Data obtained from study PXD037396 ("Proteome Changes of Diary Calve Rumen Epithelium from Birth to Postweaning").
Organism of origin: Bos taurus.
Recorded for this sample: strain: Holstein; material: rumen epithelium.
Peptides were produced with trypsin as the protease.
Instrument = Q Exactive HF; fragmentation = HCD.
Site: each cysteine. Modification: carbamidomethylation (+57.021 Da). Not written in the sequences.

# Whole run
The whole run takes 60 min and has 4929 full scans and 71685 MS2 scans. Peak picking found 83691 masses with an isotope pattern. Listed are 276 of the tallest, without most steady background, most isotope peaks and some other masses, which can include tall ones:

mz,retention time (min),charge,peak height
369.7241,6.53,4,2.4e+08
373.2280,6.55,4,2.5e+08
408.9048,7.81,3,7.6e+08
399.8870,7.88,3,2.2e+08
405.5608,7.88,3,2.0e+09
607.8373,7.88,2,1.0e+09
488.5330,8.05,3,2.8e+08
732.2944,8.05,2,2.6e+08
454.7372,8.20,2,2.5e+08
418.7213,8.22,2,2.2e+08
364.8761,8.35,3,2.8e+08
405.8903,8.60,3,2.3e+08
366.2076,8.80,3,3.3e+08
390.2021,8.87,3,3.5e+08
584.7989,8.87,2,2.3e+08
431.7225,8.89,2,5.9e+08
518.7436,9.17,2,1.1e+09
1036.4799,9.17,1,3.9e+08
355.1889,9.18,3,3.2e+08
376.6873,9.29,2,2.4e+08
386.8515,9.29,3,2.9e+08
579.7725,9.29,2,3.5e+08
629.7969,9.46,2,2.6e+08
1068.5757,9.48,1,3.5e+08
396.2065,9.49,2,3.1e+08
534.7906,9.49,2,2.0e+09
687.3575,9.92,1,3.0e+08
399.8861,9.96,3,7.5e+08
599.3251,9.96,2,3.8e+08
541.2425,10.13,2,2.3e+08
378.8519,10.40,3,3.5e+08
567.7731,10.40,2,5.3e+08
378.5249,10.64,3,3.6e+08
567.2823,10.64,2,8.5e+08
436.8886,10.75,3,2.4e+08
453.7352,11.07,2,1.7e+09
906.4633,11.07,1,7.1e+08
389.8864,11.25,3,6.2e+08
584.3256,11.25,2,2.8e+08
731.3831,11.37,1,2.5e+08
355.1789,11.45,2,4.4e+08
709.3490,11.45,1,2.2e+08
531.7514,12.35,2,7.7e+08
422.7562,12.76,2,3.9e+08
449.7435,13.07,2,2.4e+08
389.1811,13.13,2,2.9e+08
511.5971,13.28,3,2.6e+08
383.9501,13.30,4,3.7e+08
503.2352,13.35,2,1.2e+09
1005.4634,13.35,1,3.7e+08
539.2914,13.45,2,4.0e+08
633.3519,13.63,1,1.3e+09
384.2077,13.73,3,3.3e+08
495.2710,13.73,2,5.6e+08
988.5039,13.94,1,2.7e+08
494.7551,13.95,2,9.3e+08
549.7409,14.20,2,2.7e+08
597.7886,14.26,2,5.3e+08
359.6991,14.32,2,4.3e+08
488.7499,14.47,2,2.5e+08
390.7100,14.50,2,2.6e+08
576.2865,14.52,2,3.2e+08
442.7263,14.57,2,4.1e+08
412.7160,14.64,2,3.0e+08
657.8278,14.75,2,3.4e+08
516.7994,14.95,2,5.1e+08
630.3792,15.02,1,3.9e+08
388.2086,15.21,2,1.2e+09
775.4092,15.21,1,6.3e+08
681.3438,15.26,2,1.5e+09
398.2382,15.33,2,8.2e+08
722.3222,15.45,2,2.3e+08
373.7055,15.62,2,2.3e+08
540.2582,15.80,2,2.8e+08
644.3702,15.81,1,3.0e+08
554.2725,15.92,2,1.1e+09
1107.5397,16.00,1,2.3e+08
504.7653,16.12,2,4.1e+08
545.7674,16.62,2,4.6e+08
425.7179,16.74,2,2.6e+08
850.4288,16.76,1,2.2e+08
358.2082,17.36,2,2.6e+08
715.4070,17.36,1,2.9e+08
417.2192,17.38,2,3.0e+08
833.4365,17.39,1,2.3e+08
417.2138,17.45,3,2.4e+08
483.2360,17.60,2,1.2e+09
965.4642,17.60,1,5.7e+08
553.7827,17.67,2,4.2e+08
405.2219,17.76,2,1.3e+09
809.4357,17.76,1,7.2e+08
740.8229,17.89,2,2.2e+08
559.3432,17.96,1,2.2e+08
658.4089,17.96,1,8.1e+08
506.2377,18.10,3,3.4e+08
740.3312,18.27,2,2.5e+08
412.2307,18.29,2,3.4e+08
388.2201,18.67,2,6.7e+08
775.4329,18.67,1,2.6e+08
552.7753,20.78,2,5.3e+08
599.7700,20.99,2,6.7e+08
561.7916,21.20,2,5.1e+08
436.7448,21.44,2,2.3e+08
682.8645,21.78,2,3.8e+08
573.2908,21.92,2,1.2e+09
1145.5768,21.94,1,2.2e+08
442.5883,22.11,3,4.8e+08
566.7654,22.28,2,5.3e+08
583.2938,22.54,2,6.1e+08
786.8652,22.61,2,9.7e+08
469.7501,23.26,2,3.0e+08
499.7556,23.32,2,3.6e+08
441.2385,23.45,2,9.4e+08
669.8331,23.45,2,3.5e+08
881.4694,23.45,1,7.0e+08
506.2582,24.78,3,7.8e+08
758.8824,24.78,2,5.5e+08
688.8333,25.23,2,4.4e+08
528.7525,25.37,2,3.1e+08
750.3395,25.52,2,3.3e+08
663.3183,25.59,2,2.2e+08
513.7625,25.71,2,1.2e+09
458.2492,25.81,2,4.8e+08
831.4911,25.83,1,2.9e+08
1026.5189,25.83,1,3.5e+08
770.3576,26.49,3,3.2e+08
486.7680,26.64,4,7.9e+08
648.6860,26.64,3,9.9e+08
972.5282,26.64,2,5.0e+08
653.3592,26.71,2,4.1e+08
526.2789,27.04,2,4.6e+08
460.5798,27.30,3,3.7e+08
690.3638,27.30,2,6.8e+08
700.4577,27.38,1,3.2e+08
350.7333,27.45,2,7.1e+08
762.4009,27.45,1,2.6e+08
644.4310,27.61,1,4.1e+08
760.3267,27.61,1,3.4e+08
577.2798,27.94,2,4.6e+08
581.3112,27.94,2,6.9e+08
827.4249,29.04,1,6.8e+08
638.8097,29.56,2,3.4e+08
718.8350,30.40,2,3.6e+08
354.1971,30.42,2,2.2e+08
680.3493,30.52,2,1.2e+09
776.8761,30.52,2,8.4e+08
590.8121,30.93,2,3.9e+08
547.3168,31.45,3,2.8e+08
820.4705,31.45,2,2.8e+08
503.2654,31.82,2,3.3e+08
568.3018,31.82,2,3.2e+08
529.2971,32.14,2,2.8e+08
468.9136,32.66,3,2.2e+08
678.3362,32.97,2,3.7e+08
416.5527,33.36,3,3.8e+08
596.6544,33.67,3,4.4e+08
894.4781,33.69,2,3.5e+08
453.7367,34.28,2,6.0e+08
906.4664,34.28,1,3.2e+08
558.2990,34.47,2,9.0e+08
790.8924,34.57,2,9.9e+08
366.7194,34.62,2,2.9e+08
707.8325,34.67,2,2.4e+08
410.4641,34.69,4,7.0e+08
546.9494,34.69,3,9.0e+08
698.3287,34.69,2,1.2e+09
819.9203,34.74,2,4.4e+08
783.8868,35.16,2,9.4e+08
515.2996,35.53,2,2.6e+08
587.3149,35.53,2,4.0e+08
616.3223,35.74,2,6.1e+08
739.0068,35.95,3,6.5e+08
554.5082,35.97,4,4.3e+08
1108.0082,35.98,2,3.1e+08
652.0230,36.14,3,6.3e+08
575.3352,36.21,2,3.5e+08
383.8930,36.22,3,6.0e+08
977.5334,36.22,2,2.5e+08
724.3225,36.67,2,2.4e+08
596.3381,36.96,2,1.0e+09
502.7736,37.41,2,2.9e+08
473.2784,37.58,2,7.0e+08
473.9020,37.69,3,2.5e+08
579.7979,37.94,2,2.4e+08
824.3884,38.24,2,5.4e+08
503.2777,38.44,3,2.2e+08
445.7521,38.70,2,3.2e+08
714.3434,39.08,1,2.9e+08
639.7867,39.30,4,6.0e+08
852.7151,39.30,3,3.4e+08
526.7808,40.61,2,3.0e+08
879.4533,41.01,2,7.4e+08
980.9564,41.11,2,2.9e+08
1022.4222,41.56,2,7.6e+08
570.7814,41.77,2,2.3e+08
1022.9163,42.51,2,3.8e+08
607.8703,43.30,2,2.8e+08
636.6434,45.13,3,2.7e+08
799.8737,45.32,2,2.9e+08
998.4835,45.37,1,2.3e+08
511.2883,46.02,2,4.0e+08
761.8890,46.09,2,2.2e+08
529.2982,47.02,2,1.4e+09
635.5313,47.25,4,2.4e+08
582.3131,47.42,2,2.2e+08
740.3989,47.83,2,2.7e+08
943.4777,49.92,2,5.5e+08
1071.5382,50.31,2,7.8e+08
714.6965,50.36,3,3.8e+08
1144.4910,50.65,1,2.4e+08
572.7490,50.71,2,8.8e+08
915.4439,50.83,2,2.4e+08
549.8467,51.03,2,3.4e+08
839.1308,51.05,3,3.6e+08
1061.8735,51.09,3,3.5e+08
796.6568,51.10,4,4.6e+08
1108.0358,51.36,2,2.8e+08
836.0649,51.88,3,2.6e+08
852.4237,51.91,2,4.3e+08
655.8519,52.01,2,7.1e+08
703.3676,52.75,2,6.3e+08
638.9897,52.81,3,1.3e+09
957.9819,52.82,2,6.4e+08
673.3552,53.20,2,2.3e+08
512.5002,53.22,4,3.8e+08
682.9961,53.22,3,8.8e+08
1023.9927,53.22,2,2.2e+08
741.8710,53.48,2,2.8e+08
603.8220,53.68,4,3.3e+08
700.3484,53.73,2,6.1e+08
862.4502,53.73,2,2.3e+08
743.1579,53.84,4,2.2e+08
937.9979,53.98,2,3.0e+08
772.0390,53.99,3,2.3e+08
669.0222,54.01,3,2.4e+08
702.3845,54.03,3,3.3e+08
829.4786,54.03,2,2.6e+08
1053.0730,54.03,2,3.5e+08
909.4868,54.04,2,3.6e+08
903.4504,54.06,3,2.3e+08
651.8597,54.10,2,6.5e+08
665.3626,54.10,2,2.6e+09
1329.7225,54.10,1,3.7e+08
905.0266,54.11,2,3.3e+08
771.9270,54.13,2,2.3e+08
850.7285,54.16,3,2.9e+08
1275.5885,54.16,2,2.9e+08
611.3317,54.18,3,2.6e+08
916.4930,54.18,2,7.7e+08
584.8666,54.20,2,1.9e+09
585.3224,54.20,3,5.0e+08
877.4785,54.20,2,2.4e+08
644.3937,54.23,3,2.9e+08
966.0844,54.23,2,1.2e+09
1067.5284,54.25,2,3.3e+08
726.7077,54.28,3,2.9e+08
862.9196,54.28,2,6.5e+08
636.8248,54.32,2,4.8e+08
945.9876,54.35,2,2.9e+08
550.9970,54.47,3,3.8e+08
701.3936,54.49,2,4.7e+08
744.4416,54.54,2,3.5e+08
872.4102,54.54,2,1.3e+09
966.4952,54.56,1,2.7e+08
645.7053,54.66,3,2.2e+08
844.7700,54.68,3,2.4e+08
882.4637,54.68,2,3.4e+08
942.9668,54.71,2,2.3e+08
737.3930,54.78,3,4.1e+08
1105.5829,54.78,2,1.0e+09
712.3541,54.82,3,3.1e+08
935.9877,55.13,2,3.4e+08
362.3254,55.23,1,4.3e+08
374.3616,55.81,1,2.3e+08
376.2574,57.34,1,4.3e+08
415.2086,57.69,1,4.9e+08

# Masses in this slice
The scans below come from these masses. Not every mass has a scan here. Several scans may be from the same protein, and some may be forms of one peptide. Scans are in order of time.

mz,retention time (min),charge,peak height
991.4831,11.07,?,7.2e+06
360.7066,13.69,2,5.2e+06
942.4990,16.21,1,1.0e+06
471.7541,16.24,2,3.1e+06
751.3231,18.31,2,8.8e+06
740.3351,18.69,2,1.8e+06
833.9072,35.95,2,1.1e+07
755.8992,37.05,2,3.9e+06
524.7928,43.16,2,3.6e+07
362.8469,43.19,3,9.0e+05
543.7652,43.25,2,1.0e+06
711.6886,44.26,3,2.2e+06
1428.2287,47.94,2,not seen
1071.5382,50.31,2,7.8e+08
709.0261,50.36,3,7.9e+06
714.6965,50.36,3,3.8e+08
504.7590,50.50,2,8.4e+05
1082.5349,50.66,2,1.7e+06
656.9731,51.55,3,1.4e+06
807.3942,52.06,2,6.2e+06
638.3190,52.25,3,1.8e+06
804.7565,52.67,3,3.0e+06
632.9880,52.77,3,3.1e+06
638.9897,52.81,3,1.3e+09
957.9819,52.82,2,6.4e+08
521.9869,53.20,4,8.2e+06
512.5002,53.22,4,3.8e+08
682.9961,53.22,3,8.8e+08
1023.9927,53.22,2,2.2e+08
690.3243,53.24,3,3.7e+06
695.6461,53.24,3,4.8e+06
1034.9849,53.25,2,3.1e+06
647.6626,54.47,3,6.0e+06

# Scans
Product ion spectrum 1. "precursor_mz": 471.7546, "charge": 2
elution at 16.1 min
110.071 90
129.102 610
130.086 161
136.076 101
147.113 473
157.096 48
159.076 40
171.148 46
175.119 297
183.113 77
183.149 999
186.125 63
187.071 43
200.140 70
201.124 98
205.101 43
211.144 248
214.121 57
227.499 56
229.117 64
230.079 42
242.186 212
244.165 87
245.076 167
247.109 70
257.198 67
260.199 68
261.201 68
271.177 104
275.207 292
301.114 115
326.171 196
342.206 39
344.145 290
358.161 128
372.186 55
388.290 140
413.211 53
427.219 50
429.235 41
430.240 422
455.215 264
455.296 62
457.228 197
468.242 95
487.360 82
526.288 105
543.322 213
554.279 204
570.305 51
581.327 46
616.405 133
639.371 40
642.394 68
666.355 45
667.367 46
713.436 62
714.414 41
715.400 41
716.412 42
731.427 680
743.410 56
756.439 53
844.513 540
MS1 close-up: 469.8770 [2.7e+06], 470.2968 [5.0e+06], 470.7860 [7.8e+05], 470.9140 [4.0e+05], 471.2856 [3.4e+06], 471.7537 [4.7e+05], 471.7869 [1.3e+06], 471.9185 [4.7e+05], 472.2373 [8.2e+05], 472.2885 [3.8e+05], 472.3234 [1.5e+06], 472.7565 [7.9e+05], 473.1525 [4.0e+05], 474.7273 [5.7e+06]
Fragment matches:
175.119 y1 +R
430.240 y4 +PGT
543.322 y5 +I
642.394 y6 +V
756.439 y7 +N
187.071 b2 +AD
301.114 b3 +N
413.211 y4-NH3
159.076 a2
Potential peptides:
1) ADNVIPGTR - probable, 90%
Protein: Inositol-3-phosphate synthase 1 (ISYNA1, Q2NL29)

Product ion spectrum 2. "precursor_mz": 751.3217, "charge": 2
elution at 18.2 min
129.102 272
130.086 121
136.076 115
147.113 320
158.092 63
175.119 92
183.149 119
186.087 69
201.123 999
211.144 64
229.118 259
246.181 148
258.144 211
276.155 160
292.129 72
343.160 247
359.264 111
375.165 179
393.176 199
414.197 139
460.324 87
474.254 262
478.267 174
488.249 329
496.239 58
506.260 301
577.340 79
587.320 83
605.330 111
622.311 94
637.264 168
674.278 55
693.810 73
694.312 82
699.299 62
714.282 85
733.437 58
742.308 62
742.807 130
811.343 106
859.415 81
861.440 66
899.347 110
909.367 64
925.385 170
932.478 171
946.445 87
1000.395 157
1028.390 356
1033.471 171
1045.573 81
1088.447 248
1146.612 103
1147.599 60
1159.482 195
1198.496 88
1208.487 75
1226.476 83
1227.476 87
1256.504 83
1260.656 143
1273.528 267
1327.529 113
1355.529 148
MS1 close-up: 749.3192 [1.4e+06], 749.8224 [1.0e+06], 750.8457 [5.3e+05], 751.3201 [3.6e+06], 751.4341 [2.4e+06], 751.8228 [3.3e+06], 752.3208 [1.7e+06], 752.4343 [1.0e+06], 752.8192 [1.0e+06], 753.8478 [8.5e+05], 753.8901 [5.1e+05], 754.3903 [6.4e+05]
Fragment matches:
147.113 y1 +K
276.155 y2 +E
474.254 y4 +PT
811.343 y7 +GEE(na)
925.385 y8 +N
1088.447 y9 +Y
1159.482 y10 +A
1273.528 y11 +N
637.264 y11²⁺
693.810 y12²⁺ +I
229.118 b2 +DI
343.160 b3 +N
414.197 b4 +A
1028.390 b9
1355.529 b12 +PTE
129.102 y1-H2O
130.086 y1-NH3
258.144 y2-H2O
1256.504 y11-NH3
674.278 b6-NH3
1208.487 b11-H2O
201.123 a2
1000.395 a9
1327.529 a12
742.807 precursor-NH3²⁺
158.092 NA-CO internal
186.087 NA internal
136.076 Y immonium
694.312 y12²⁺ iso1
Potential peptides:
1) DINAYNGEEPTEK with a sodium ion in place of a proton (+21.982 Da) (unlocalised) - probable, 90%
Protein: Peroxiredoxin-6 (PRDX6, O77834)

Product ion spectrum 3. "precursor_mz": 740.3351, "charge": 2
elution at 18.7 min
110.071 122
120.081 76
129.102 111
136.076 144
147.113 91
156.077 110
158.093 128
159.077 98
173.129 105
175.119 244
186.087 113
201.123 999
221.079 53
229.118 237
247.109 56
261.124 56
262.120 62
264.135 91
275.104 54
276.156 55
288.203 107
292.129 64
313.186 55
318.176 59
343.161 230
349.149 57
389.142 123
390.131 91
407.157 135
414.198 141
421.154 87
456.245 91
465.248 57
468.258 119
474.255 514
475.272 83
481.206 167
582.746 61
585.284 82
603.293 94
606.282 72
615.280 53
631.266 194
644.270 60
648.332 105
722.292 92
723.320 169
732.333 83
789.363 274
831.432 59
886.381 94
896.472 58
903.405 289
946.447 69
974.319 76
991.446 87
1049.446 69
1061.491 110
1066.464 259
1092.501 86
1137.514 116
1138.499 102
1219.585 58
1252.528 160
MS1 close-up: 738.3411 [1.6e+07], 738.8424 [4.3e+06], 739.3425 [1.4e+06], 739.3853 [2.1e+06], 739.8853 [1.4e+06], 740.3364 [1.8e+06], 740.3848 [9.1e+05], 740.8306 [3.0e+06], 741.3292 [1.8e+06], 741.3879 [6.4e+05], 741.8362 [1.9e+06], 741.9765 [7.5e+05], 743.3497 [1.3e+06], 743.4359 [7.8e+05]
Compared with scan 2, the neutral mass is about 21.97 Da lighter. Shared peaks include scan 2's b2, b3, b4, y1, y2 and y4. Shifted by that mass: scan 2's y7 to 789.363, y8 to 903.405, y9 to 1066.464, y10 to 1137.514.
Fragment matches:
147.113 y1 +K
276.156 y2 +E
474.255 y4 +PT
603.293 y5 +E
732.333 y6 +E
789.363 y7 +G
903.405 y8 +N
1066.464 y9 +Y
1137.514 y10 +A
229.118 b2 +DI
343.161 b3 +N
414.198 b4 +A
129.102 y1-H2O
456.245 y4-H2O
585.284 y5-H2O
886.381 y8-NH3
1049.446 y9-NH3
201.123 a2
158.093 NA-CO internal
186.087 NA internal
349.149 NAY internal
136.076 Y immonium
Potential peptides:
1) DINAYNGEEPTEK - secure, 99%
Protein: Peroxiredoxin-6 (PRDX6, O77834)

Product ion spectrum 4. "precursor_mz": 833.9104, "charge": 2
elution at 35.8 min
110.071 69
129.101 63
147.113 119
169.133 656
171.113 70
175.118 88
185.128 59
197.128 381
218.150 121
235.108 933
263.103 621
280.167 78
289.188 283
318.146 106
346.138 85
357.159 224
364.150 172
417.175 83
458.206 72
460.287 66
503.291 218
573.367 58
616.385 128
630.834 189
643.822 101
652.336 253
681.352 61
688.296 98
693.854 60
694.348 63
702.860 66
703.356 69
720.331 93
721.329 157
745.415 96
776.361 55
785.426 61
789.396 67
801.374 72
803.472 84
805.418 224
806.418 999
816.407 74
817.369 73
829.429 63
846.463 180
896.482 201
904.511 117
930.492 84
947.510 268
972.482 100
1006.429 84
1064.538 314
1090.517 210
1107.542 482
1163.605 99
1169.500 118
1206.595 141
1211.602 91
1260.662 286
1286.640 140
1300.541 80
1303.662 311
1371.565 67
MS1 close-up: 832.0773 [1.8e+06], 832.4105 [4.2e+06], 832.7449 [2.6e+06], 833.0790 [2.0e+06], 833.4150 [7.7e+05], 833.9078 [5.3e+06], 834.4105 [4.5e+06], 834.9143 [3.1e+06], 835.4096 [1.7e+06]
Fragment matches:
147.113 y1 +K
218.150 y2 +A
289.188 y3 +A
503.291 y5 +GR(cit)
616.385 y6 +L
745.415 y7 +E
846.463 y8 +T
947.510 y9 +T
1107.542 y10 +C
1206.595 y11 +V
1303.662 y12 +P
652.336 y12²⁺
702.860 y13²⁺ +T
263.103 b2 +DF
364.150 b3 +T
129.101 y1-H2O
829.429 y8-NH3
930.492 y9-NH3
1090.517 y10-NH3
1286.640 y12-NH3
643.822 y12-NH3²⁺
693.854 y13-H2O²⁺
694.348 y13-NH3²⁺
346.138 b3-H2O
235.108 a2
169.133 PV-CO internal
171.113 LG internal
197.128 PV internal
357.159 PVC internal
458.206 TPVC internal
688.296 PVCTTE internal
703.356 y13²⁺ iso1
Potential peptides:
1) DFTPVCTTELGR(cit)AAK - probable, 90%
Protein: Peroxiredoxin-6 (PRDX6, O77834)

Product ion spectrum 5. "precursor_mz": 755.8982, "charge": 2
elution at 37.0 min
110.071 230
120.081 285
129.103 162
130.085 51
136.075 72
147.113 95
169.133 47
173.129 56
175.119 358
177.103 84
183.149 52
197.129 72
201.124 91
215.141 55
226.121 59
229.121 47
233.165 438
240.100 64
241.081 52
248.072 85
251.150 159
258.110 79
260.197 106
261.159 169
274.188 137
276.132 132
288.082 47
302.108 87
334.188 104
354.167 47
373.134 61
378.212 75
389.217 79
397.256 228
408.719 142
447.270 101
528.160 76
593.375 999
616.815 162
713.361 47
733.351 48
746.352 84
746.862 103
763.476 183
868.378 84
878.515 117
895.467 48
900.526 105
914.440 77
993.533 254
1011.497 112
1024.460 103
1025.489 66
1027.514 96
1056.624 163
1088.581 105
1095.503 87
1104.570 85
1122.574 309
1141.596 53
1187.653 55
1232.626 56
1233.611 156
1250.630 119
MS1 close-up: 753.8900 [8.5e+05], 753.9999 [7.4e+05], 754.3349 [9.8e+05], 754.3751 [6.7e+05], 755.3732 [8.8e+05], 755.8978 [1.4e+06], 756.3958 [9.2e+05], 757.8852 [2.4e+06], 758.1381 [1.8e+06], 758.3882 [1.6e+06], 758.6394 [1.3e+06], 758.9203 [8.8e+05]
Fragment matches:
147.113 y1 +K
260.197 y2 +L
397.256 y3 +H
593.375 y5 +PV
763.476 y7 +GI
878.515 y8 +N(deam)
993.533 y9 +D
1122.574 y10 +E
1250.630 y11 +Q
261.159 b2 +LF
389.217 b3 +Q
129.103 y1-H2O
130.085 y1-NH3
1104.570 y10-H2O
1232.626 y11-H2O
616.815 y11-H2O²⁺
233.165 a2
169.133 PV-CO internal
197.129 PV internal
251.150 HL internal
258.110 QE internal
276.132 FQ internal
288.082 DN(deam)G internal
334.188 PVH internal
373.134 QED internal
447.270 IPVH internal
110.071 H immonium
120.081 F immonium
Potential peptides:
1) LFQEDN(deam)GIPVHLK - secure, 98%
Protein: Cytochrome c oxidase subunit 7A2, mitochondrial (COX7A2, P13184) (or a close relative)

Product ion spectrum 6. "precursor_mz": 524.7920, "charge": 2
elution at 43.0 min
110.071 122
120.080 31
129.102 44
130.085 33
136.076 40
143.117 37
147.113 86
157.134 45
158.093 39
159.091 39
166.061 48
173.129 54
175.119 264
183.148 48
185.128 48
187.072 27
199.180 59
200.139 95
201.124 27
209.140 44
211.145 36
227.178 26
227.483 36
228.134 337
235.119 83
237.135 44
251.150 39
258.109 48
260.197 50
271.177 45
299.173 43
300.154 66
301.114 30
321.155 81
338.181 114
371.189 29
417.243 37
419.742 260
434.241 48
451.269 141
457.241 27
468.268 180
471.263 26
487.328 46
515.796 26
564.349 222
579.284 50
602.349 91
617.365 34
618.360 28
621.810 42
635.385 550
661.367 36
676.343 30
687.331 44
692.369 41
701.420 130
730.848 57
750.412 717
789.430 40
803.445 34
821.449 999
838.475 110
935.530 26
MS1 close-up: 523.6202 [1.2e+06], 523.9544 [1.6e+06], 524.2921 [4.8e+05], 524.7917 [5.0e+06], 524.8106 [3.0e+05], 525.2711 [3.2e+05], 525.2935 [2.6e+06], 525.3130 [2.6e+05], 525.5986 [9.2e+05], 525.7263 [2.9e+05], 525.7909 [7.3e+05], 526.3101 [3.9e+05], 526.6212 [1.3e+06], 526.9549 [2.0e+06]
Fragment matches:
175.119 y1 +R
338.181 y2 +Y
451.269 y3 +L
564.349 y4 +L
635.385 y5 +A
750.412 y6 +D
821.449 y7 +A
228.134 b3 +GGI
299.173 b4 +A
158.093 y1-NH3
321.155 y2-NH3
434.241 y3-NH3
618.360 y5-NH3
803.445 y7-H2O
200.139 a3
271.177 a4
157.134 IA-CO internal
185.128 IA internal
187.072 AD internal
258.109 ADA internal
300.154 IAD internal
371.189 IADA internal
136.076 Y immonium
Potential peptides:
1) GGIADALLYR - secure, 99%
Protein: Cytochrome c oxidase subunit 7A2, mitochondrial (COX7A2, P13184)

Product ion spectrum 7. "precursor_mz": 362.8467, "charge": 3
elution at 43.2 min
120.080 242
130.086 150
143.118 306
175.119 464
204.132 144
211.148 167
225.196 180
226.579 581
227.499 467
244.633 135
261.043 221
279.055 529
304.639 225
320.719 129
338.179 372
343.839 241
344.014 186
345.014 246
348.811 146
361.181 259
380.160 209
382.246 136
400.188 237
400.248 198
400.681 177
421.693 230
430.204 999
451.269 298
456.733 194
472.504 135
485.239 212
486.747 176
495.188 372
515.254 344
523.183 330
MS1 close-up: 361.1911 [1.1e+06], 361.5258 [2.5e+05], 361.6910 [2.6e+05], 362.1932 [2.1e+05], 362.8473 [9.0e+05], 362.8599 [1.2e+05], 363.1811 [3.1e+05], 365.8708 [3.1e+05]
Relative to scan 6, this peptide measures about 37.95 Da heavier. The peaks in common include scan 6's y1, y2 and y3.
Fragment matches:
175.119 y1 +R
338.179 y2 +Y
451.269 y3 +L
430.204 y7²⁺
486.747 y8²⁺ +I
515.254 y9²⁺ +G
343.839 y9³⁺
523.183 b6
421.693 y7-NH3²⁺
495.188 a6
Potential peptides:
1) GGIADALLYR with a calcium ion in place of two protons (+37.947 Da); the site is not settled - probable, 90%
Protein: Cytochrome c oxidase subunit 7A2, mitochondrial (COX7A2, P13184)

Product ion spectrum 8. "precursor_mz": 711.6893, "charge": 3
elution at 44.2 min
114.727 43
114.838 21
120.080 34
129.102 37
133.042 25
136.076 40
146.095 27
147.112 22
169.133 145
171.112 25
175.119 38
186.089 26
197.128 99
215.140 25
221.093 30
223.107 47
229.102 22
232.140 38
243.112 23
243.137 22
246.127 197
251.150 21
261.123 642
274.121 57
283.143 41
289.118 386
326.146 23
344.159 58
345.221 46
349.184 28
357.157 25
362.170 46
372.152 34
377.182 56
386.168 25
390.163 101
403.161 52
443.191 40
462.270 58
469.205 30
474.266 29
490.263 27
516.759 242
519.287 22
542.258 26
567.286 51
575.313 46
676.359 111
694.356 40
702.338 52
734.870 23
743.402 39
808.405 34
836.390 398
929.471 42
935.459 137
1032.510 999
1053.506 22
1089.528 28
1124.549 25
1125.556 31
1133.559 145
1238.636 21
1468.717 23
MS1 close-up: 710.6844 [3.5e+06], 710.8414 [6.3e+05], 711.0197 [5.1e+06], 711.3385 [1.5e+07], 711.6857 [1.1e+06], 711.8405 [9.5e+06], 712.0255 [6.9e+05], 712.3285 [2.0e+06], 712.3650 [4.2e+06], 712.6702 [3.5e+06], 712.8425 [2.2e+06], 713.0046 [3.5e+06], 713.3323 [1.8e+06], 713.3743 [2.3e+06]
Fragment matches:
175.119 y1 +R
232.140 y2 +G
345.221 y3 +L
474.266 y4 +E
575.313 y5 +T
676.359 y6 +T
836.390 y7 +C
935.459 y8 +V
1032.510 y9 +P
516.759 y9²⁺
1133.559 y10 +T
567.286 y10²⁺
169.133 PV-CO internal
171.112 LG internal
197.128 PV internal
357.157 PVC internal
120.080 F immonium
133.042 C(cam) immonium
Potential peptides:
1) LFSHPRDFTPVCTTELGR - secure, 99%
Protein: Peroxiredoxin-6 (PRDX6, O77834)

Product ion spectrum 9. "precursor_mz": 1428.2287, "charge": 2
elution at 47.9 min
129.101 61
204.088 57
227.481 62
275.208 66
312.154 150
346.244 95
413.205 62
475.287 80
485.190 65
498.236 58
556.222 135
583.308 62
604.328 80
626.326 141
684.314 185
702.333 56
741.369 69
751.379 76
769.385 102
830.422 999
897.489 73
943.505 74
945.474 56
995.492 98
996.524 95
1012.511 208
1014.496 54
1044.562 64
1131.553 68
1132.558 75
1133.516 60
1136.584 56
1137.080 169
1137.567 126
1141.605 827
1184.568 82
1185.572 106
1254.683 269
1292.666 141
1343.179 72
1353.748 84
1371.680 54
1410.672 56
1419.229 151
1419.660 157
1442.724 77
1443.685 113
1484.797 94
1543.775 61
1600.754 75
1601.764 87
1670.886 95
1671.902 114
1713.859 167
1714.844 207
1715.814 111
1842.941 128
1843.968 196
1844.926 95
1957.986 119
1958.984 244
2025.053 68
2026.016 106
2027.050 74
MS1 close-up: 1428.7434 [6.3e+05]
Fragment matches:
275.208 y2 +KK
346.244 y3 +A
475.287 y4 +E
604.328 y5 +E
830.422 y7 +PE
1844.926 y17
1958.984 y18 +N
1137.080 y20²⁺ +WK
1292.666 y23²⁺ +PVD
1343.179 y24²⁺ +T
583.308 b6
769.385 b7 +W
897.489 b8 +K
2026.016 b19
129.101 y1-H2O
1012.511 y9-H2O
1185.572 y21-H2O²⁺
751.379 b7-H2O
1419.229 precursor-H2O²⁺
312.154 PVD internal
413.205 TPVD internal
485.190 PEEE internal
498.236 PVDW internal
556.222 PEEEA internal
626.326 PVDWK internal
Potential peptides:
1) VATPVDWKNGDSVM(ox)VLPTVPEEEAKK - probable, 90%
Protein: a variant or close relative of Peroxiredoxin-6 (PRDX6, O77834)

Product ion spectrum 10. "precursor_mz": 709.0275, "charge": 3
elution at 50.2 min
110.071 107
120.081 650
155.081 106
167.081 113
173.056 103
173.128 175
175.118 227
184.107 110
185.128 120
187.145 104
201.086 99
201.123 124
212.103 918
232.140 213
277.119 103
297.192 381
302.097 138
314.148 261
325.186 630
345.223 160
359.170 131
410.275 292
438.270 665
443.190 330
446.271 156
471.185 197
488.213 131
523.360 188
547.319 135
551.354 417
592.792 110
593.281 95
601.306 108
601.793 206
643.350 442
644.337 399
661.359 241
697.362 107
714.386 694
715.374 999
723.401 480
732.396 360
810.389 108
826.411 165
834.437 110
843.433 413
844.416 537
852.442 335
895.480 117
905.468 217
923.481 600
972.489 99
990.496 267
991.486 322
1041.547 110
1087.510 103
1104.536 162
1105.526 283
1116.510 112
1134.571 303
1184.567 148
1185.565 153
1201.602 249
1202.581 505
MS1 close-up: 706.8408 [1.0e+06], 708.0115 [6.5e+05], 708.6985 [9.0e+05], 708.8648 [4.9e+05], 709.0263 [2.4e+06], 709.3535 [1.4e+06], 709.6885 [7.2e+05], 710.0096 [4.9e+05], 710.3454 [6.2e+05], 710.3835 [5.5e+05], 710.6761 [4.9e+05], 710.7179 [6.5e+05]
Fragment matches: nothing assigned
Potential peptides: no reliable match

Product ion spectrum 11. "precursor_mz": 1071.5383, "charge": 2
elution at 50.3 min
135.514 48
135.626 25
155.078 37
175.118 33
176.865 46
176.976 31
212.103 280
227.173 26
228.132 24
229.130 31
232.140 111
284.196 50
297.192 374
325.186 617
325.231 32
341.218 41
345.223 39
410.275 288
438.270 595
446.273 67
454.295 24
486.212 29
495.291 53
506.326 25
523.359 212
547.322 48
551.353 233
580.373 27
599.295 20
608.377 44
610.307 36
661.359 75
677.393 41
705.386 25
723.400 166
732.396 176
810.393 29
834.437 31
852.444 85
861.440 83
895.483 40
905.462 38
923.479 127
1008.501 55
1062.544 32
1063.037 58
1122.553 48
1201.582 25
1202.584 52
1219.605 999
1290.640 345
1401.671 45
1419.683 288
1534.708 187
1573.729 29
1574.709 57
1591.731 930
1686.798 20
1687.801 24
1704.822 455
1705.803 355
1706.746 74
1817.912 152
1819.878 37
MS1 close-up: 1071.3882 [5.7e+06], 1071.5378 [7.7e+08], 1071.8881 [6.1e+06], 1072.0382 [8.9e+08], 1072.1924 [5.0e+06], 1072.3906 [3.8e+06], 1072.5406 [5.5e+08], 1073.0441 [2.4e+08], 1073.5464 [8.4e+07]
Fragment matches:
175.118 y1 +R
232.140 y2 +G
345.223 y3 +I
446.273 y4 +T
547.322 y5 +T
661.359 y6 +N
732.396 y7 +A
861.440 y8 +E
1008.501 y9 +F
1122.553 y10 +N
1219.605 y11 +P
610.307 y11²⁺
1290.640 y12 +A
1419.683 y13 +E
1534.708 y14 +D
1591.731 y15 +G
1704.822 y16 +L
1817.912 y17 +L
212.103 b3 +PGG
325.186 b4 +L
438.270 b5 +L
551.353 b6 +L
608.377 b7 +G
723.400 b8 +D
852.444 b9 +E
923.479 b10 +A
1201.582 y11-H2O
1202.584 y11-NH3
1401.671 y13-H2O
1573.729 y15-H2O
1574.709 y15-NH3
1686.798 y16-H2O
1687.801 y16-NH3
705.386 b8-H2O
834.437 b9-H2O
905.462 b10-H2O
297.192 a4
410.275 a5
523.359 a6
895.483 a10
1062.544 precursor-H2O²⁺
1063.037 precursor-NH3²⁺
227.173 LL internal
228.132 GGL internal
284.196 GLL internal
341.218 GGLL internal
Potential peptides:
1) PGGLLLGDEAPNFEANTTIGR - secure, 99%
Protein: Peroxiredoxin-6 (PRDX6, O77834)

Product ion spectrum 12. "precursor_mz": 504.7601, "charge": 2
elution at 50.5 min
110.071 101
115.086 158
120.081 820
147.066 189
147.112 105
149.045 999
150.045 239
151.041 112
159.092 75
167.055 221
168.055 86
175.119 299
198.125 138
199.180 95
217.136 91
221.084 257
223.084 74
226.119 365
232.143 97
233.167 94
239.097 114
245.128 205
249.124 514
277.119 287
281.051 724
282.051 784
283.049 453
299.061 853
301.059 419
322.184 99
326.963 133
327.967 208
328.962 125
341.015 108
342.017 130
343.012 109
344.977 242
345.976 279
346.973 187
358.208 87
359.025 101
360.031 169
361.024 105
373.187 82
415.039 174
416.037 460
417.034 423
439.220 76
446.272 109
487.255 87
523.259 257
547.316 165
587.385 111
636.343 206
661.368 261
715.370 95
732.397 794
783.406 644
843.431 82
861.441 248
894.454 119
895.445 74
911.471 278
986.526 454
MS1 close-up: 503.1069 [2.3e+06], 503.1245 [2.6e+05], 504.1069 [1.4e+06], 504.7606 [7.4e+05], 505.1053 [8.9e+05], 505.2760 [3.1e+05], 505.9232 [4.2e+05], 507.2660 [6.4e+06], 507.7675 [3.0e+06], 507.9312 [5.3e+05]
Against scan 11, this peptide measures about 1133.56 Da lighter. The peaks in common include scan 11's y1, y2, y4, y5, y6, y7 and y8.
Fragment matches:
175.119 y1 +R
232.143 y2 +G
446.272 y4 +TI
547.316 y5 +T
661.368 y6 +N
732.397 y7 +A
861.441 y8 +E
277.119 b2 +FE
322.184 y6-H2O²⁺
715.370 y7-NH3
843.431 y8-H2O
249.124 a2
120.081 F immonium
Potential peptides:
1) FEANTTIGR - secure, 99%
Protein: Peroxiredoxin-6 (PRDX6, O77834)

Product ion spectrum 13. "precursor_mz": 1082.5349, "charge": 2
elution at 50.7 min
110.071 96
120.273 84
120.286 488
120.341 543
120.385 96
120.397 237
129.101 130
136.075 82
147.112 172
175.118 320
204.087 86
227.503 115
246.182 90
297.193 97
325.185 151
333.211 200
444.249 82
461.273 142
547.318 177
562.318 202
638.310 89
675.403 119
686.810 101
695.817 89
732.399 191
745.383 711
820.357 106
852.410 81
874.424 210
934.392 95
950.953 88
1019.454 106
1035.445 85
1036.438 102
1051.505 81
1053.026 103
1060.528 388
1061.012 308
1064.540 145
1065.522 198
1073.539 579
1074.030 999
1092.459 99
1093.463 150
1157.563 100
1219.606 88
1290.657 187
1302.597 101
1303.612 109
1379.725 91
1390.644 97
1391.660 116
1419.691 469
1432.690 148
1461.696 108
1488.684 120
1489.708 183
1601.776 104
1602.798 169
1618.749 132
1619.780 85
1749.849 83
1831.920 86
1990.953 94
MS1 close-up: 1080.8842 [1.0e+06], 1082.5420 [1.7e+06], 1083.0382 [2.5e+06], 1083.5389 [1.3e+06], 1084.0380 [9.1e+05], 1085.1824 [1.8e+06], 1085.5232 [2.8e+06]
Fragment matches:
175.118 y1 +R
547.318 y5
732.399 y7 +AN
1219.606 y11
1290.657 y12 +A
1419.691 y13 +E
325.185 b4
745.383 b8
874.424 b9 +E
1303.612 b13
297.193 a4
1073.539 precursor-H2O²⁺
1074.030 precursor-NH3²⁺
Potential peptides:
1) PGGLLLGDEAPNFEANTTIGR with a sodium ion in place of a proton (+21.982 Da) (unlocalised) - uncertain, 40%
Protein: Peroxiredoxin-6 (PRDX6, O77834), if the peptide is right

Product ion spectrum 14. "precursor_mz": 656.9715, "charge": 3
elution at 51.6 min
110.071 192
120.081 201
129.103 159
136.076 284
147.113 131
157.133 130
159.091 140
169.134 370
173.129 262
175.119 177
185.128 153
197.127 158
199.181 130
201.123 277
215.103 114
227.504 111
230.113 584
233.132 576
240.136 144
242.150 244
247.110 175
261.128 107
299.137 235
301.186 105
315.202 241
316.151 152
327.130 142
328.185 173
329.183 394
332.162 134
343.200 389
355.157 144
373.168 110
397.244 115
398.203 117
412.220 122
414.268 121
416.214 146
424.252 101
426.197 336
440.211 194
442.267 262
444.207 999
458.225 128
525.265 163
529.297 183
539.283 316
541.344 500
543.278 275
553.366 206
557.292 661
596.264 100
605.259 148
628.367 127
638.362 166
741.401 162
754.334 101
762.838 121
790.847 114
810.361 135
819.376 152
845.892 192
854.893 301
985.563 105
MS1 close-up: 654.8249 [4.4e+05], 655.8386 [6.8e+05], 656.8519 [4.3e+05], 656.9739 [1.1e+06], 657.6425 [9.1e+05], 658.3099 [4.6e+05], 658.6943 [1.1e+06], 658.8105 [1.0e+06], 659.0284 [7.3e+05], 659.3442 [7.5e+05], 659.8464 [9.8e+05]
Fragment matches:
147.113 y1 +K
741.401 y6
605.259 y10²⁺
762.838 y13²⁺ +SID
819.376 y14²⁺ +L
854.893 y15²⁺ +A
261.128 b2 +M(ox)I
332.162 b3 +A
129.103 y1-H2O
596.264 y10-H2O²⁺
810.361 y14-H2O²⁺
845.892 y15-H2O²⁺
197.127 b2-CH4SO
233.132 a2
110.071 H immonium
159.091 W immonium
Potential peptides:
1) M(ox)IALSIDSVEDHLAWSK, carrying a calcium ion in place of two protons (+37.947 Da) at an undetermined site - uncertain, 40%
Protein: Peroxiredoxin-6 (PRDX6, O77834), if the peptide is right

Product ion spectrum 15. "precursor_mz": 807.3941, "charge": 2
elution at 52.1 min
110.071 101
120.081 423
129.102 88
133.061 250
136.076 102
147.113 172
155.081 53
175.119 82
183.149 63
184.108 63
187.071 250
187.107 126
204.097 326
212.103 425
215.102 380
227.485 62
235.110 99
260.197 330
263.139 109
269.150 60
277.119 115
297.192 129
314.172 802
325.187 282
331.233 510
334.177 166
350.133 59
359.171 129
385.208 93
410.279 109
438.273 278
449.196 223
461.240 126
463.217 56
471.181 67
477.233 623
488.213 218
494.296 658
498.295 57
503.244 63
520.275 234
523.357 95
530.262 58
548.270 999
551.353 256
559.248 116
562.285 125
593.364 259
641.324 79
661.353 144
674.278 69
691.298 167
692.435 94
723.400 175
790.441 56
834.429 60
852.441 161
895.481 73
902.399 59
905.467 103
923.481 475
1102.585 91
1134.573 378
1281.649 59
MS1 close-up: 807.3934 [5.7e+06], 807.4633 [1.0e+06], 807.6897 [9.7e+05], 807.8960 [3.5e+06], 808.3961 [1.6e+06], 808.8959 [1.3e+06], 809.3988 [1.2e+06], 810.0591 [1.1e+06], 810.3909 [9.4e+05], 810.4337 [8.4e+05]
Relative to scan 11, this peptide measures about 528.29 Da lighter. Recurring here: scan 11's b3, b4, b5, b6, b8, b9 and b10.
Fragment matches:
133.061 y1 +N
204.097 y2 +A
691.298 y6
155.081 b2 +PG
212.103 b3 +G
325.187 b4 +L
438.273 b5 +L
551.353 b6 +L
723.400 b8 +GD
852.441 b9 +E
923.481 b10 +A
1134.573 b12 +PN
1281.649 b13 +F
187.071 y2-NH3
674.278 y6-NH3
834.429 b9-H2O
905.467 b10-H2O
184.108 a3
297.192 a4
523.357 a6
895.481 a10
359.171 PNF internal
488.213 PNFE internal
559.248 PNFEA internal
120.081 F immonium
Potential peptides:
1) PGGLLLGDEAPNFEAN - secure, 99%
Protein: Peroxiredoxin-6 (PRDX6, O77834)

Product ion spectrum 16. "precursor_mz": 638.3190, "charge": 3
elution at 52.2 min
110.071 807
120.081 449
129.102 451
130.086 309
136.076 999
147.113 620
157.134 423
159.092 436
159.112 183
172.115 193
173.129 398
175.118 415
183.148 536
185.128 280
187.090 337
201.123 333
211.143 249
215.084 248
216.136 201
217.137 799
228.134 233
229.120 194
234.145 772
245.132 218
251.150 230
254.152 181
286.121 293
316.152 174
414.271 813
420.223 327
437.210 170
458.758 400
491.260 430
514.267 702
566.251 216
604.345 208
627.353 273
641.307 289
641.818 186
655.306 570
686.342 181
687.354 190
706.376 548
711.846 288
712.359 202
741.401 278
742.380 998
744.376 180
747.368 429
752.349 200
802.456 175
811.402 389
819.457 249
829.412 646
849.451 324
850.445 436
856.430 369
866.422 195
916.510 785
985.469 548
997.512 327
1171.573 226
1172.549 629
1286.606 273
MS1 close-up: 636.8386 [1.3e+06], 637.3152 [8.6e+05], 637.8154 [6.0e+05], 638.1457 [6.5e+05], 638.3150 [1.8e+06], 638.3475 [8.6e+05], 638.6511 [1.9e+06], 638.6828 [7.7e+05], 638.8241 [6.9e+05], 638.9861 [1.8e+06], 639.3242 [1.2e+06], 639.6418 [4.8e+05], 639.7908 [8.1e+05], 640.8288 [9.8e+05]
Fragment matches:
147.113 y1 +K
234.145 y2 +S
420.223 y3 +W
491.260 y4 +A
604.345 y5 +L
741.401 y6 +H
856.430 y7 +D
985.469 y8 +E
1171.573 y10 +SV
1286.606 y11 +D
514.267 b5
627.353 b6 +I
742.380 b7 +D
829.412 b8 +S
1172.549 b11 +VED
655.306 b12²⁺ +H
711.846 b13²⁺ +L
747.368 b14²⁺ +A
129.102 y1-H2O
130.086 y1-NH3
216.136 y2-H2O
811.402 b8-H2O
157.134 IA-CO internal
185.128 IA internal
201.123 ID-CO internal
229.120 ID internal
251.150 HL internal
254.152 ALS(-h2o) internal
316.152 IDS internal
437.210 DHLA internal
110.071 H immonium
159.092 W immonium
Potential peptides:
1) M(ox)IALS(-h2o)IDSVEDHLAWSK - favoured, 70%
2) M(ox)IALSID(-h2o)SVEDHLAWSK - outside chance, 15%
These differ only in where the modification sits.
Protein: Peroxiredoxin-6 (PRDX6, O77834)

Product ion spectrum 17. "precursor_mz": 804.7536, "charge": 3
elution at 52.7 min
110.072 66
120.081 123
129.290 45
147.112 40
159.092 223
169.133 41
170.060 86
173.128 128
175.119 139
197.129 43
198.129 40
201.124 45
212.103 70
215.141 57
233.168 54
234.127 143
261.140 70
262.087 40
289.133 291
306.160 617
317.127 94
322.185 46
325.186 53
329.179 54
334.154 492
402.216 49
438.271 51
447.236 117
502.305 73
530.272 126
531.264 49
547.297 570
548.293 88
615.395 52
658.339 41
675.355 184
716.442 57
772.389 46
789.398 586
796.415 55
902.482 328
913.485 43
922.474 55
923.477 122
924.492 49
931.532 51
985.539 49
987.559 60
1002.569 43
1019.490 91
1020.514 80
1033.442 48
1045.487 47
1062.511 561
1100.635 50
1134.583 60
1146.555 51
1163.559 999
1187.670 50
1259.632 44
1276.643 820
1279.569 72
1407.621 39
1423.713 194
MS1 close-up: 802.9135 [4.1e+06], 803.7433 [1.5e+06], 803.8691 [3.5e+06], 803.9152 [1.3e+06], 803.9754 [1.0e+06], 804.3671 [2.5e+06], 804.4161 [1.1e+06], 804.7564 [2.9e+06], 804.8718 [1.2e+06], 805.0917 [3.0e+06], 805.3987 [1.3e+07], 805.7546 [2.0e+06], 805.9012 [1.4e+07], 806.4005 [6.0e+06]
Fragment matches:
175.119 y1 +R
502.305 y4 +GR(cit)I
615.395 y5 +I
716.442 y6 +T
931.532 y8 +NT
1002.569 y9 +A
212.103 b3 +PGG
325.186 b4 +L
438.271 b5 +L
923.477 b10
1134.583 b12 +PN
985.539 y9-NH3
772.389 y14-NH3²⁺
120.081 F immonium
Potential peptides:
1) PGGLLLGDEAPNFEANTTIGR(cit)IR - uncertain, 40%
Protein: Peroxiredoxin-6 (PRDX6, O77834), if the peptide is right

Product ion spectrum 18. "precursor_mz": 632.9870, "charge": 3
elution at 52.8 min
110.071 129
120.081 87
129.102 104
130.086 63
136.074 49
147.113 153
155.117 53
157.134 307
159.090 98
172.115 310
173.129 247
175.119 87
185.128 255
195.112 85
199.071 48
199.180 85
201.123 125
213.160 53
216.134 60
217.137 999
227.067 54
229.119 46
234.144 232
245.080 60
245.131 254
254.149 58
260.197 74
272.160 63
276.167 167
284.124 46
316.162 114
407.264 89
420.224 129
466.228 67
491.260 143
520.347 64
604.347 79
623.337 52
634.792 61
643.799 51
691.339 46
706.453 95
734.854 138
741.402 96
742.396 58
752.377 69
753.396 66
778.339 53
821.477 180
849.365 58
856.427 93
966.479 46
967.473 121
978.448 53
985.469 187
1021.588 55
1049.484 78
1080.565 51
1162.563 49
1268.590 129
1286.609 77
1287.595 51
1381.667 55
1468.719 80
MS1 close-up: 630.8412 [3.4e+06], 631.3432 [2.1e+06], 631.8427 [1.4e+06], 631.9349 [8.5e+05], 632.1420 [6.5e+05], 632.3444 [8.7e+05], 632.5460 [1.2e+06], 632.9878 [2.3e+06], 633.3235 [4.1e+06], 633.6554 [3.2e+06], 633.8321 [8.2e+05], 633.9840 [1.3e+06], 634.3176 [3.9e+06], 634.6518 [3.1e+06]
Fragment matches: nothing assigned
Potential peptides: no confident match

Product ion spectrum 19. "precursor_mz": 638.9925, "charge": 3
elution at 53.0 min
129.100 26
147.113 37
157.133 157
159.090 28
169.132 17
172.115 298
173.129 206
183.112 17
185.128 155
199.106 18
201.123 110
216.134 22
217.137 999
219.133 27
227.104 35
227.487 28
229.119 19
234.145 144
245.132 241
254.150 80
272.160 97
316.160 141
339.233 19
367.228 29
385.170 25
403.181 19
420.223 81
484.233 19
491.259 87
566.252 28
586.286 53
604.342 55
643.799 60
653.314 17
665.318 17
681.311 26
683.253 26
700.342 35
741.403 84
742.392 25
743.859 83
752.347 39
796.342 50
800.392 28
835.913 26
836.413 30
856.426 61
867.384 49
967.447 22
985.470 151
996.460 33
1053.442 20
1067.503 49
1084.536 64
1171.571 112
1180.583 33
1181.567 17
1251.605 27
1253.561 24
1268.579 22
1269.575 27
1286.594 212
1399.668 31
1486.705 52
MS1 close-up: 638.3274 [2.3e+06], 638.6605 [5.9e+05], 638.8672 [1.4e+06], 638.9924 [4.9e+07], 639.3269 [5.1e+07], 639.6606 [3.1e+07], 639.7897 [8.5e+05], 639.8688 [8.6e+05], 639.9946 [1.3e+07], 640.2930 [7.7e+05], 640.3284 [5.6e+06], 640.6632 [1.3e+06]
Fragment matches:
147.113 y1 +K
234.145 y2 +S
420.223 y3 +W
491.259 y4 +A
604.342 y5 +L
741.403 y6 +H
856.426 y7 +D
985.470 y8 +E
1084.536 y9 +V
1171.571 y10 +S
586.286 y10²⁺
1286.594 y11 +D
643.799 y11²⁺
1399.668 y12 +I
700.342 y12²⁺
1486.705 y13 +S
743.859 y13²⁺
800.392 y14²⁺ +L
835.913 y15²⁺ +A
245.132 b2 +MI
129.100 y1-H2O
216.134 y2-H2O
967.447 y8-H2O
484.233 y8-H2O²⁺
1067.503 y9-NH3
1268.579 y11-H2O
1269.575 y11-NH3
217.137 a2
157.133 IA-CO internal
173.129 LS-CO internal
183.112 LS-H2O internal
185.128 IA internal
201.123 LS internal
229.119 ID internal
254.150 ALS-H2O internal
272.160 ALS internal
403.181 SIDS internal
159.090 W immonium
836.413 y15²⁺ iso1
Potential peptides:
1) MIALSIDSVEDHLAWSK - secure, 99%
Protein: Peroxiredoxin-6 (PRDX6, O77834)

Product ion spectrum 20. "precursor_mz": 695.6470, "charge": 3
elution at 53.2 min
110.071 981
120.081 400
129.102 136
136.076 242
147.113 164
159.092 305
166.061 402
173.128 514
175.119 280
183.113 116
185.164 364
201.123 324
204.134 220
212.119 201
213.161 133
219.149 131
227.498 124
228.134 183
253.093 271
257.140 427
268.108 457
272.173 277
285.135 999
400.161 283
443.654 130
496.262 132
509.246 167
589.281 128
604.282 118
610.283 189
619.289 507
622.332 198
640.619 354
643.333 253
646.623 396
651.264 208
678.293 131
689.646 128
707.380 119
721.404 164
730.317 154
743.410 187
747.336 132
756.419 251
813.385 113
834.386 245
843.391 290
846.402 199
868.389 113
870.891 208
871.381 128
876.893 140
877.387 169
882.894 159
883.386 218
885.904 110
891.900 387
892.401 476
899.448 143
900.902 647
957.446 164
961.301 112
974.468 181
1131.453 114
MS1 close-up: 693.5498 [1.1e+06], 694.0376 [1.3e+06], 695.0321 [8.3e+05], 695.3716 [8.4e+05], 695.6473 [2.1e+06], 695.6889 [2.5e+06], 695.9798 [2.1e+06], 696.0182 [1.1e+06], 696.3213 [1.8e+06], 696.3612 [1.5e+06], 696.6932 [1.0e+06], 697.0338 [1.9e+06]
Fragment matches:
175.119 y1 +R
272.173 y2 +P
496.262 y4 +SH
643.333 y5 +F
756.419 y6 +L
843.391 y14²⁺
900.902 y15²⁺ +D
646.623 y16³⁺ +H
285.135 b2 +FH
400.161 b3 +D
443.654 b7²⁺
834.386 y14-H2O²⁺
891.900 y15-H2O²⁺
892.401 y15-NH3²⁺
257.140 a2
689.646 precursor-H2O³⁺
253.093 HD internal
110.071 H immonium
120.081 F immonium
136.076 Y immonium
159.092 W immonium
Potential peptides:
1) FHDYLGDSWGILFSHPR and a calcium ion in place of two protons (+37.947 Da), position not fixed by the fragments - probable, 90%
Protein: Peroxiredoxin-6 (PRDX6, O77834)

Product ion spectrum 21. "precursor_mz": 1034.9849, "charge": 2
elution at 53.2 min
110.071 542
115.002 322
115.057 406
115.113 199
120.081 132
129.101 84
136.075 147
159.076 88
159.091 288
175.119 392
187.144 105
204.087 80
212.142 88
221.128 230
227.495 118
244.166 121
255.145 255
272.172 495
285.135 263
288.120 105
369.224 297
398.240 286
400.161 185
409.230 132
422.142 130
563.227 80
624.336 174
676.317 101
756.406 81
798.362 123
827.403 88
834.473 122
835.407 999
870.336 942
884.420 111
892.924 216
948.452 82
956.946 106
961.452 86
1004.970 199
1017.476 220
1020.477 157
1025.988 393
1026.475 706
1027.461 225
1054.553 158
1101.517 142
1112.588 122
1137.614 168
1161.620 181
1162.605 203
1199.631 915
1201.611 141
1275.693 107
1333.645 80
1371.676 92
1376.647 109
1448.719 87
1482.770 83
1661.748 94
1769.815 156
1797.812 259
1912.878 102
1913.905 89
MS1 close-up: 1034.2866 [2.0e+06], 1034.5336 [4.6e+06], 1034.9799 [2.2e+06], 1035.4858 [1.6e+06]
Compared with scan 20, the neutral mass is about 15.96 Da lighter. Recurring here: scan 20's b2, b3, y1, y2 and y6. Moved by the same mass, divided by the ion's charge: scan 20's y14²⁺ to 835.407, y15²⁺ to 892.924.
Fragment matches:
175.119 y1 +R
272.172 y2 +P
409.230 y3 +H
756.406 y6 +LFS
1112.588 y9 +WGI
1199.631 y10 +S
835.407 y14²⁺
892.924 y15²⁺ +D
961.452 y16²⁺ +H
285.135 b2 +FH
400.161 b3 +D
563.227 b4 +Y
676.317 b5 +L
870.336 b7 +GD(na)
1797.812 b15
255.145 y2-NH3
1376.647 y12-NH3
884.420 y15-NH3²⁺
1025.988 precursor-H2O²⁺
1026.475 precursor-NH3²⁺
110.071 H immonium
120.081 F immonium
136.075 Y immonium
159.091 W immonium
Potential peptides:
1) FHDYLGDSWGILFSHPR and a sodium ion in place of a proton (+21.982 Da), position not fixed by the fragments - probable, 90%
Protein: Peroxiredoxin-6 (PRDX6, O77834)

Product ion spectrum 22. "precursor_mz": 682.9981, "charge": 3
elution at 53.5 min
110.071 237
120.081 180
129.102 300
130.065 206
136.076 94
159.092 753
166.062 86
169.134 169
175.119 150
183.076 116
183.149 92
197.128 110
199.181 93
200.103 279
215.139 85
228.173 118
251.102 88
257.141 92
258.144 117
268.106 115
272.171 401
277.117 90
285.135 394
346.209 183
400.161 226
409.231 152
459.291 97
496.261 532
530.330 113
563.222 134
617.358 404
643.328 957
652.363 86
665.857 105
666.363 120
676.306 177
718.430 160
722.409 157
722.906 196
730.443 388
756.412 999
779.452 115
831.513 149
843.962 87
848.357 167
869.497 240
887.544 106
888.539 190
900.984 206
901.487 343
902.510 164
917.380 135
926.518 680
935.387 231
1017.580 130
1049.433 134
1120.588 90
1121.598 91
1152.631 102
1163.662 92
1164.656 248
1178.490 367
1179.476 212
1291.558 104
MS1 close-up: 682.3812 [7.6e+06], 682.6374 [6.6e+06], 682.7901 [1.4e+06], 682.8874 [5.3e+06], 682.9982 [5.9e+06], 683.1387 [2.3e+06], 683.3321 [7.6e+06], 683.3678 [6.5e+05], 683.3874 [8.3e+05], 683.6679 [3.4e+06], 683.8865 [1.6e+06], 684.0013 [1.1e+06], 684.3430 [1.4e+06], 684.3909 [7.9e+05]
Compared with scan 21, this peptide measures about 21.98 Da lighter. Recurring here: that scan's b2, b3, b4, b5, y1, y2, y3 and y6. Shifted by that mass: scan 21's b7 to 848.357.
Fragment matches:
175.119 y1 +R
272.171 y2 +P
409.231 y3 +H
496.261 y4 +S
643.328 y5 +F
756.412 y6 +L
869.497 y7 +I
926.518 y8 +G
285.135 b2 +FH
400.161 b3 +D
563.222 b4 +Y
676.306 b5 +L
848.357 b7 +GD
935.387 b8 +S
1178.490 b10 +WG
1291.558 b11 +I
917.380 b8-H2O
257.141 a2
110.071 H immonium
120.081 F immonium
136.076 Y immonium
159.092 W immonium
Potential peptides:
1) FHDYLGDSWGILFSHPR - secure, 99%
Protein: Peroxiredoxin-6 (PRDX6, O77834)
Looks chimeric with: VKEWVNLNHPILLEDPVLSAIAQK (4+, m/z 682.39): y3 346.209, y4 459.291, y5 530.330, y6 617.358, y7 730.443, b9 1120.588

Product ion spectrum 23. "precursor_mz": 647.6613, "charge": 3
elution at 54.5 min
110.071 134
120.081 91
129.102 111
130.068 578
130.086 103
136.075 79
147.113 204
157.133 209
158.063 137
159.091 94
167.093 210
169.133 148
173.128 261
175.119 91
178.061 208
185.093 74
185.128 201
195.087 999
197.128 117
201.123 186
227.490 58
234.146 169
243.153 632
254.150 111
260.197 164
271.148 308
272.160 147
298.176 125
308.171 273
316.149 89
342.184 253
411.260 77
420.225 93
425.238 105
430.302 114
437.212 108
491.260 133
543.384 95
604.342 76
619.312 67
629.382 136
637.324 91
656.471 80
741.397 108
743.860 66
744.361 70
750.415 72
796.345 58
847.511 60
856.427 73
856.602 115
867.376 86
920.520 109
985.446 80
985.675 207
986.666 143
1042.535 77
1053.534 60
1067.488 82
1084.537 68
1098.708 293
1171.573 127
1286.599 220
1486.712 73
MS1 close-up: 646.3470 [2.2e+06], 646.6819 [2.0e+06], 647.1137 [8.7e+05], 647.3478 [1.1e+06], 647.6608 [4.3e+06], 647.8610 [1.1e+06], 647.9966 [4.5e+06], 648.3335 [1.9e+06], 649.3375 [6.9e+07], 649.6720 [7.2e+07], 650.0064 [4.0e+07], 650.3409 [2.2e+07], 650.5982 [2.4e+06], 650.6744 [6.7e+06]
Relative to scan 19, this peptide measures about 26.01 Da heavier. The peaks in common include scan 19's y5, y6, y7, y9, y10, y11, y13 and y13²⁺.
Fragment matches:
147.113 y1 +K
234.146 y2 +S
420.225 y3 +W
491.260 y4 +A
604.342 y5 +L
741.397 y6 +H
856.427 y7 +D
1084.537 y9 +VE
1171.573 y10 +S
1286.599 y11 +D
1486.712 y13 +SI
743.860 y13²⁺
158.063 b1 +(+26)-M
271.148 b2 +I
342.184 b3 +A
129.102 y1-H2O
130.086 y1-NH3
130.068 a1
243.153 a2
254.150 ALS-H2O internal
272.160 ALS internal
316.149 SID internal
437.212 DHLA internal
110.071 H immonium
159.091 W immonium
744.361 y13²⁺ iso1
Potential peptides:
1) (+26)-MIALSIDSVEDHLAWSK - probable, 90%
Protein: Peroxiredoxin-6 (PRDX6, O77834)

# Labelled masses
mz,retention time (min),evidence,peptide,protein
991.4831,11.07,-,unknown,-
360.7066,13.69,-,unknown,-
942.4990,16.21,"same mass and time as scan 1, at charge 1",ADNVIPGTR,ISYNA1
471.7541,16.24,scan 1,ADNVIPGTR,ISYNA1
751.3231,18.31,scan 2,DINAYNGEEPTEK with a sodium ion in place of a proton (+21.982 Da); the site is not settled,PRDX6
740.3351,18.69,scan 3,DINAYNGEEPTEK,PRDX6
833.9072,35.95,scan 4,DFTPVCTTELGR(cit)AAK,PRDX6
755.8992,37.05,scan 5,LFQEDN(deam)GIPVHLK,COX7A2 (or a close relative)
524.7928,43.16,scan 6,GGIADALLYR,COX7A2
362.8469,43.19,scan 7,GGIADALLYR with a calcium ion in place of two protons (+37.947 Da) (unlocalised),COX7A2
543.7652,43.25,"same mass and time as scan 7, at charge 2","GGIADALLYR and a calcium ion in place of two protons (+37.947 Da), position not fixed by the fragments",COX7A2
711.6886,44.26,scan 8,LFSHPRDFTPVCTTELGR,PRDX6
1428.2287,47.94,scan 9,VATPVDWKNGDSVM(ox)VLPTVPEEEAKK,a variant or close relative of PRDX6
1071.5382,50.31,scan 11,PGGLLLGDEAPNFEANTTIGR,PRDX6
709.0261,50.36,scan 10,unknown,-
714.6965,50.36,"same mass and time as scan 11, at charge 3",PGGLLLGDEAPNFEANTTIGR,PRDX6
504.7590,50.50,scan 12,FEANTTIGR,PRDX6
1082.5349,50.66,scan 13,"PGGLLLGDEAPNFEANTTIGR and a sodium ion in place of a proton (+21.982 Da), position not fixed by the fragments (only a guess)","PRDX6, if the peptide is right"
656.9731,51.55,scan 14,"M(ox)IALSIDSVEDHLAWSK plus a calcium ion in place of two protons (+37.947 Da), site not determined (only a guess)","PRDX6, if the peptide is right"
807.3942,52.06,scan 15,PGGLLLGDEAPNFEAN,PRDX6
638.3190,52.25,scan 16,M(ox)IALS(-h2o)IDSVEDHLAWSK (site uncertain),PRDX6
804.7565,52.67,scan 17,PGGLLLGDEAPNFEANTTIGR(cit)IR (only a guess),"PRDX6, if the peptide is right"
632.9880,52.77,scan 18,unknown,-
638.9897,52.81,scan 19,MIALSIDSVEDHLAWSK,PRDX6
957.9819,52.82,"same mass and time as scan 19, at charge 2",MIALSIDSVEDHLAWSK,PRDX6
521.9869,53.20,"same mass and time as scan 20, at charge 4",FHDYLGDSWGILFSHPR with a calcium ion in place of two protons (+37.947 Da); the site is not settled,PRDX6
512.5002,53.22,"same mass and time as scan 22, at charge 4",FHDYLGDSWGILFSHPR,PRDX6
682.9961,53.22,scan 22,FHDYLGDSWGILFSHPR,PRDX6
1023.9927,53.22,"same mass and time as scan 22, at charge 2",FHDYLGDSWGILFSHPR,PRDX6
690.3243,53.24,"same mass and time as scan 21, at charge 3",FHDYLGDSWGILFSHPR with a sodium ion in place of a proton (+21.982 Da) (unlocalised),PRDX6
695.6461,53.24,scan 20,"FHDYLGDSWGILFSHPR, carrying a calcium ion in place of two protons (+37.947 Da) at an undetermined site",PRDX6
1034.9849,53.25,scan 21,FHDYLGDSWGILFSHPR with a sodium ion in place of a proton (+21.982 Da) (unlocalised),PRDX6
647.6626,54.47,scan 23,(+26)-MIALSIDSVEDHLAWSK,PRDX6

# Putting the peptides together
- Scans 2, 3, 4, 8, 9, 11, 12, 15, 16, 19, 20, 21, 22 and 23: 9 peptides of Peroxiredoxin-6 (PRDX6, O77834) or of its close relatives. Scans 13, 14 and 17 may belong here too.
- Scans 5, 6 and 7: 2 peptides of Cytochrome c oxidase subunit 7A2, mitochondrial (COX7A2, P13184). These scans cover residues 34-56 of its 83 residues. 1 of the peptides could also come from a close relative.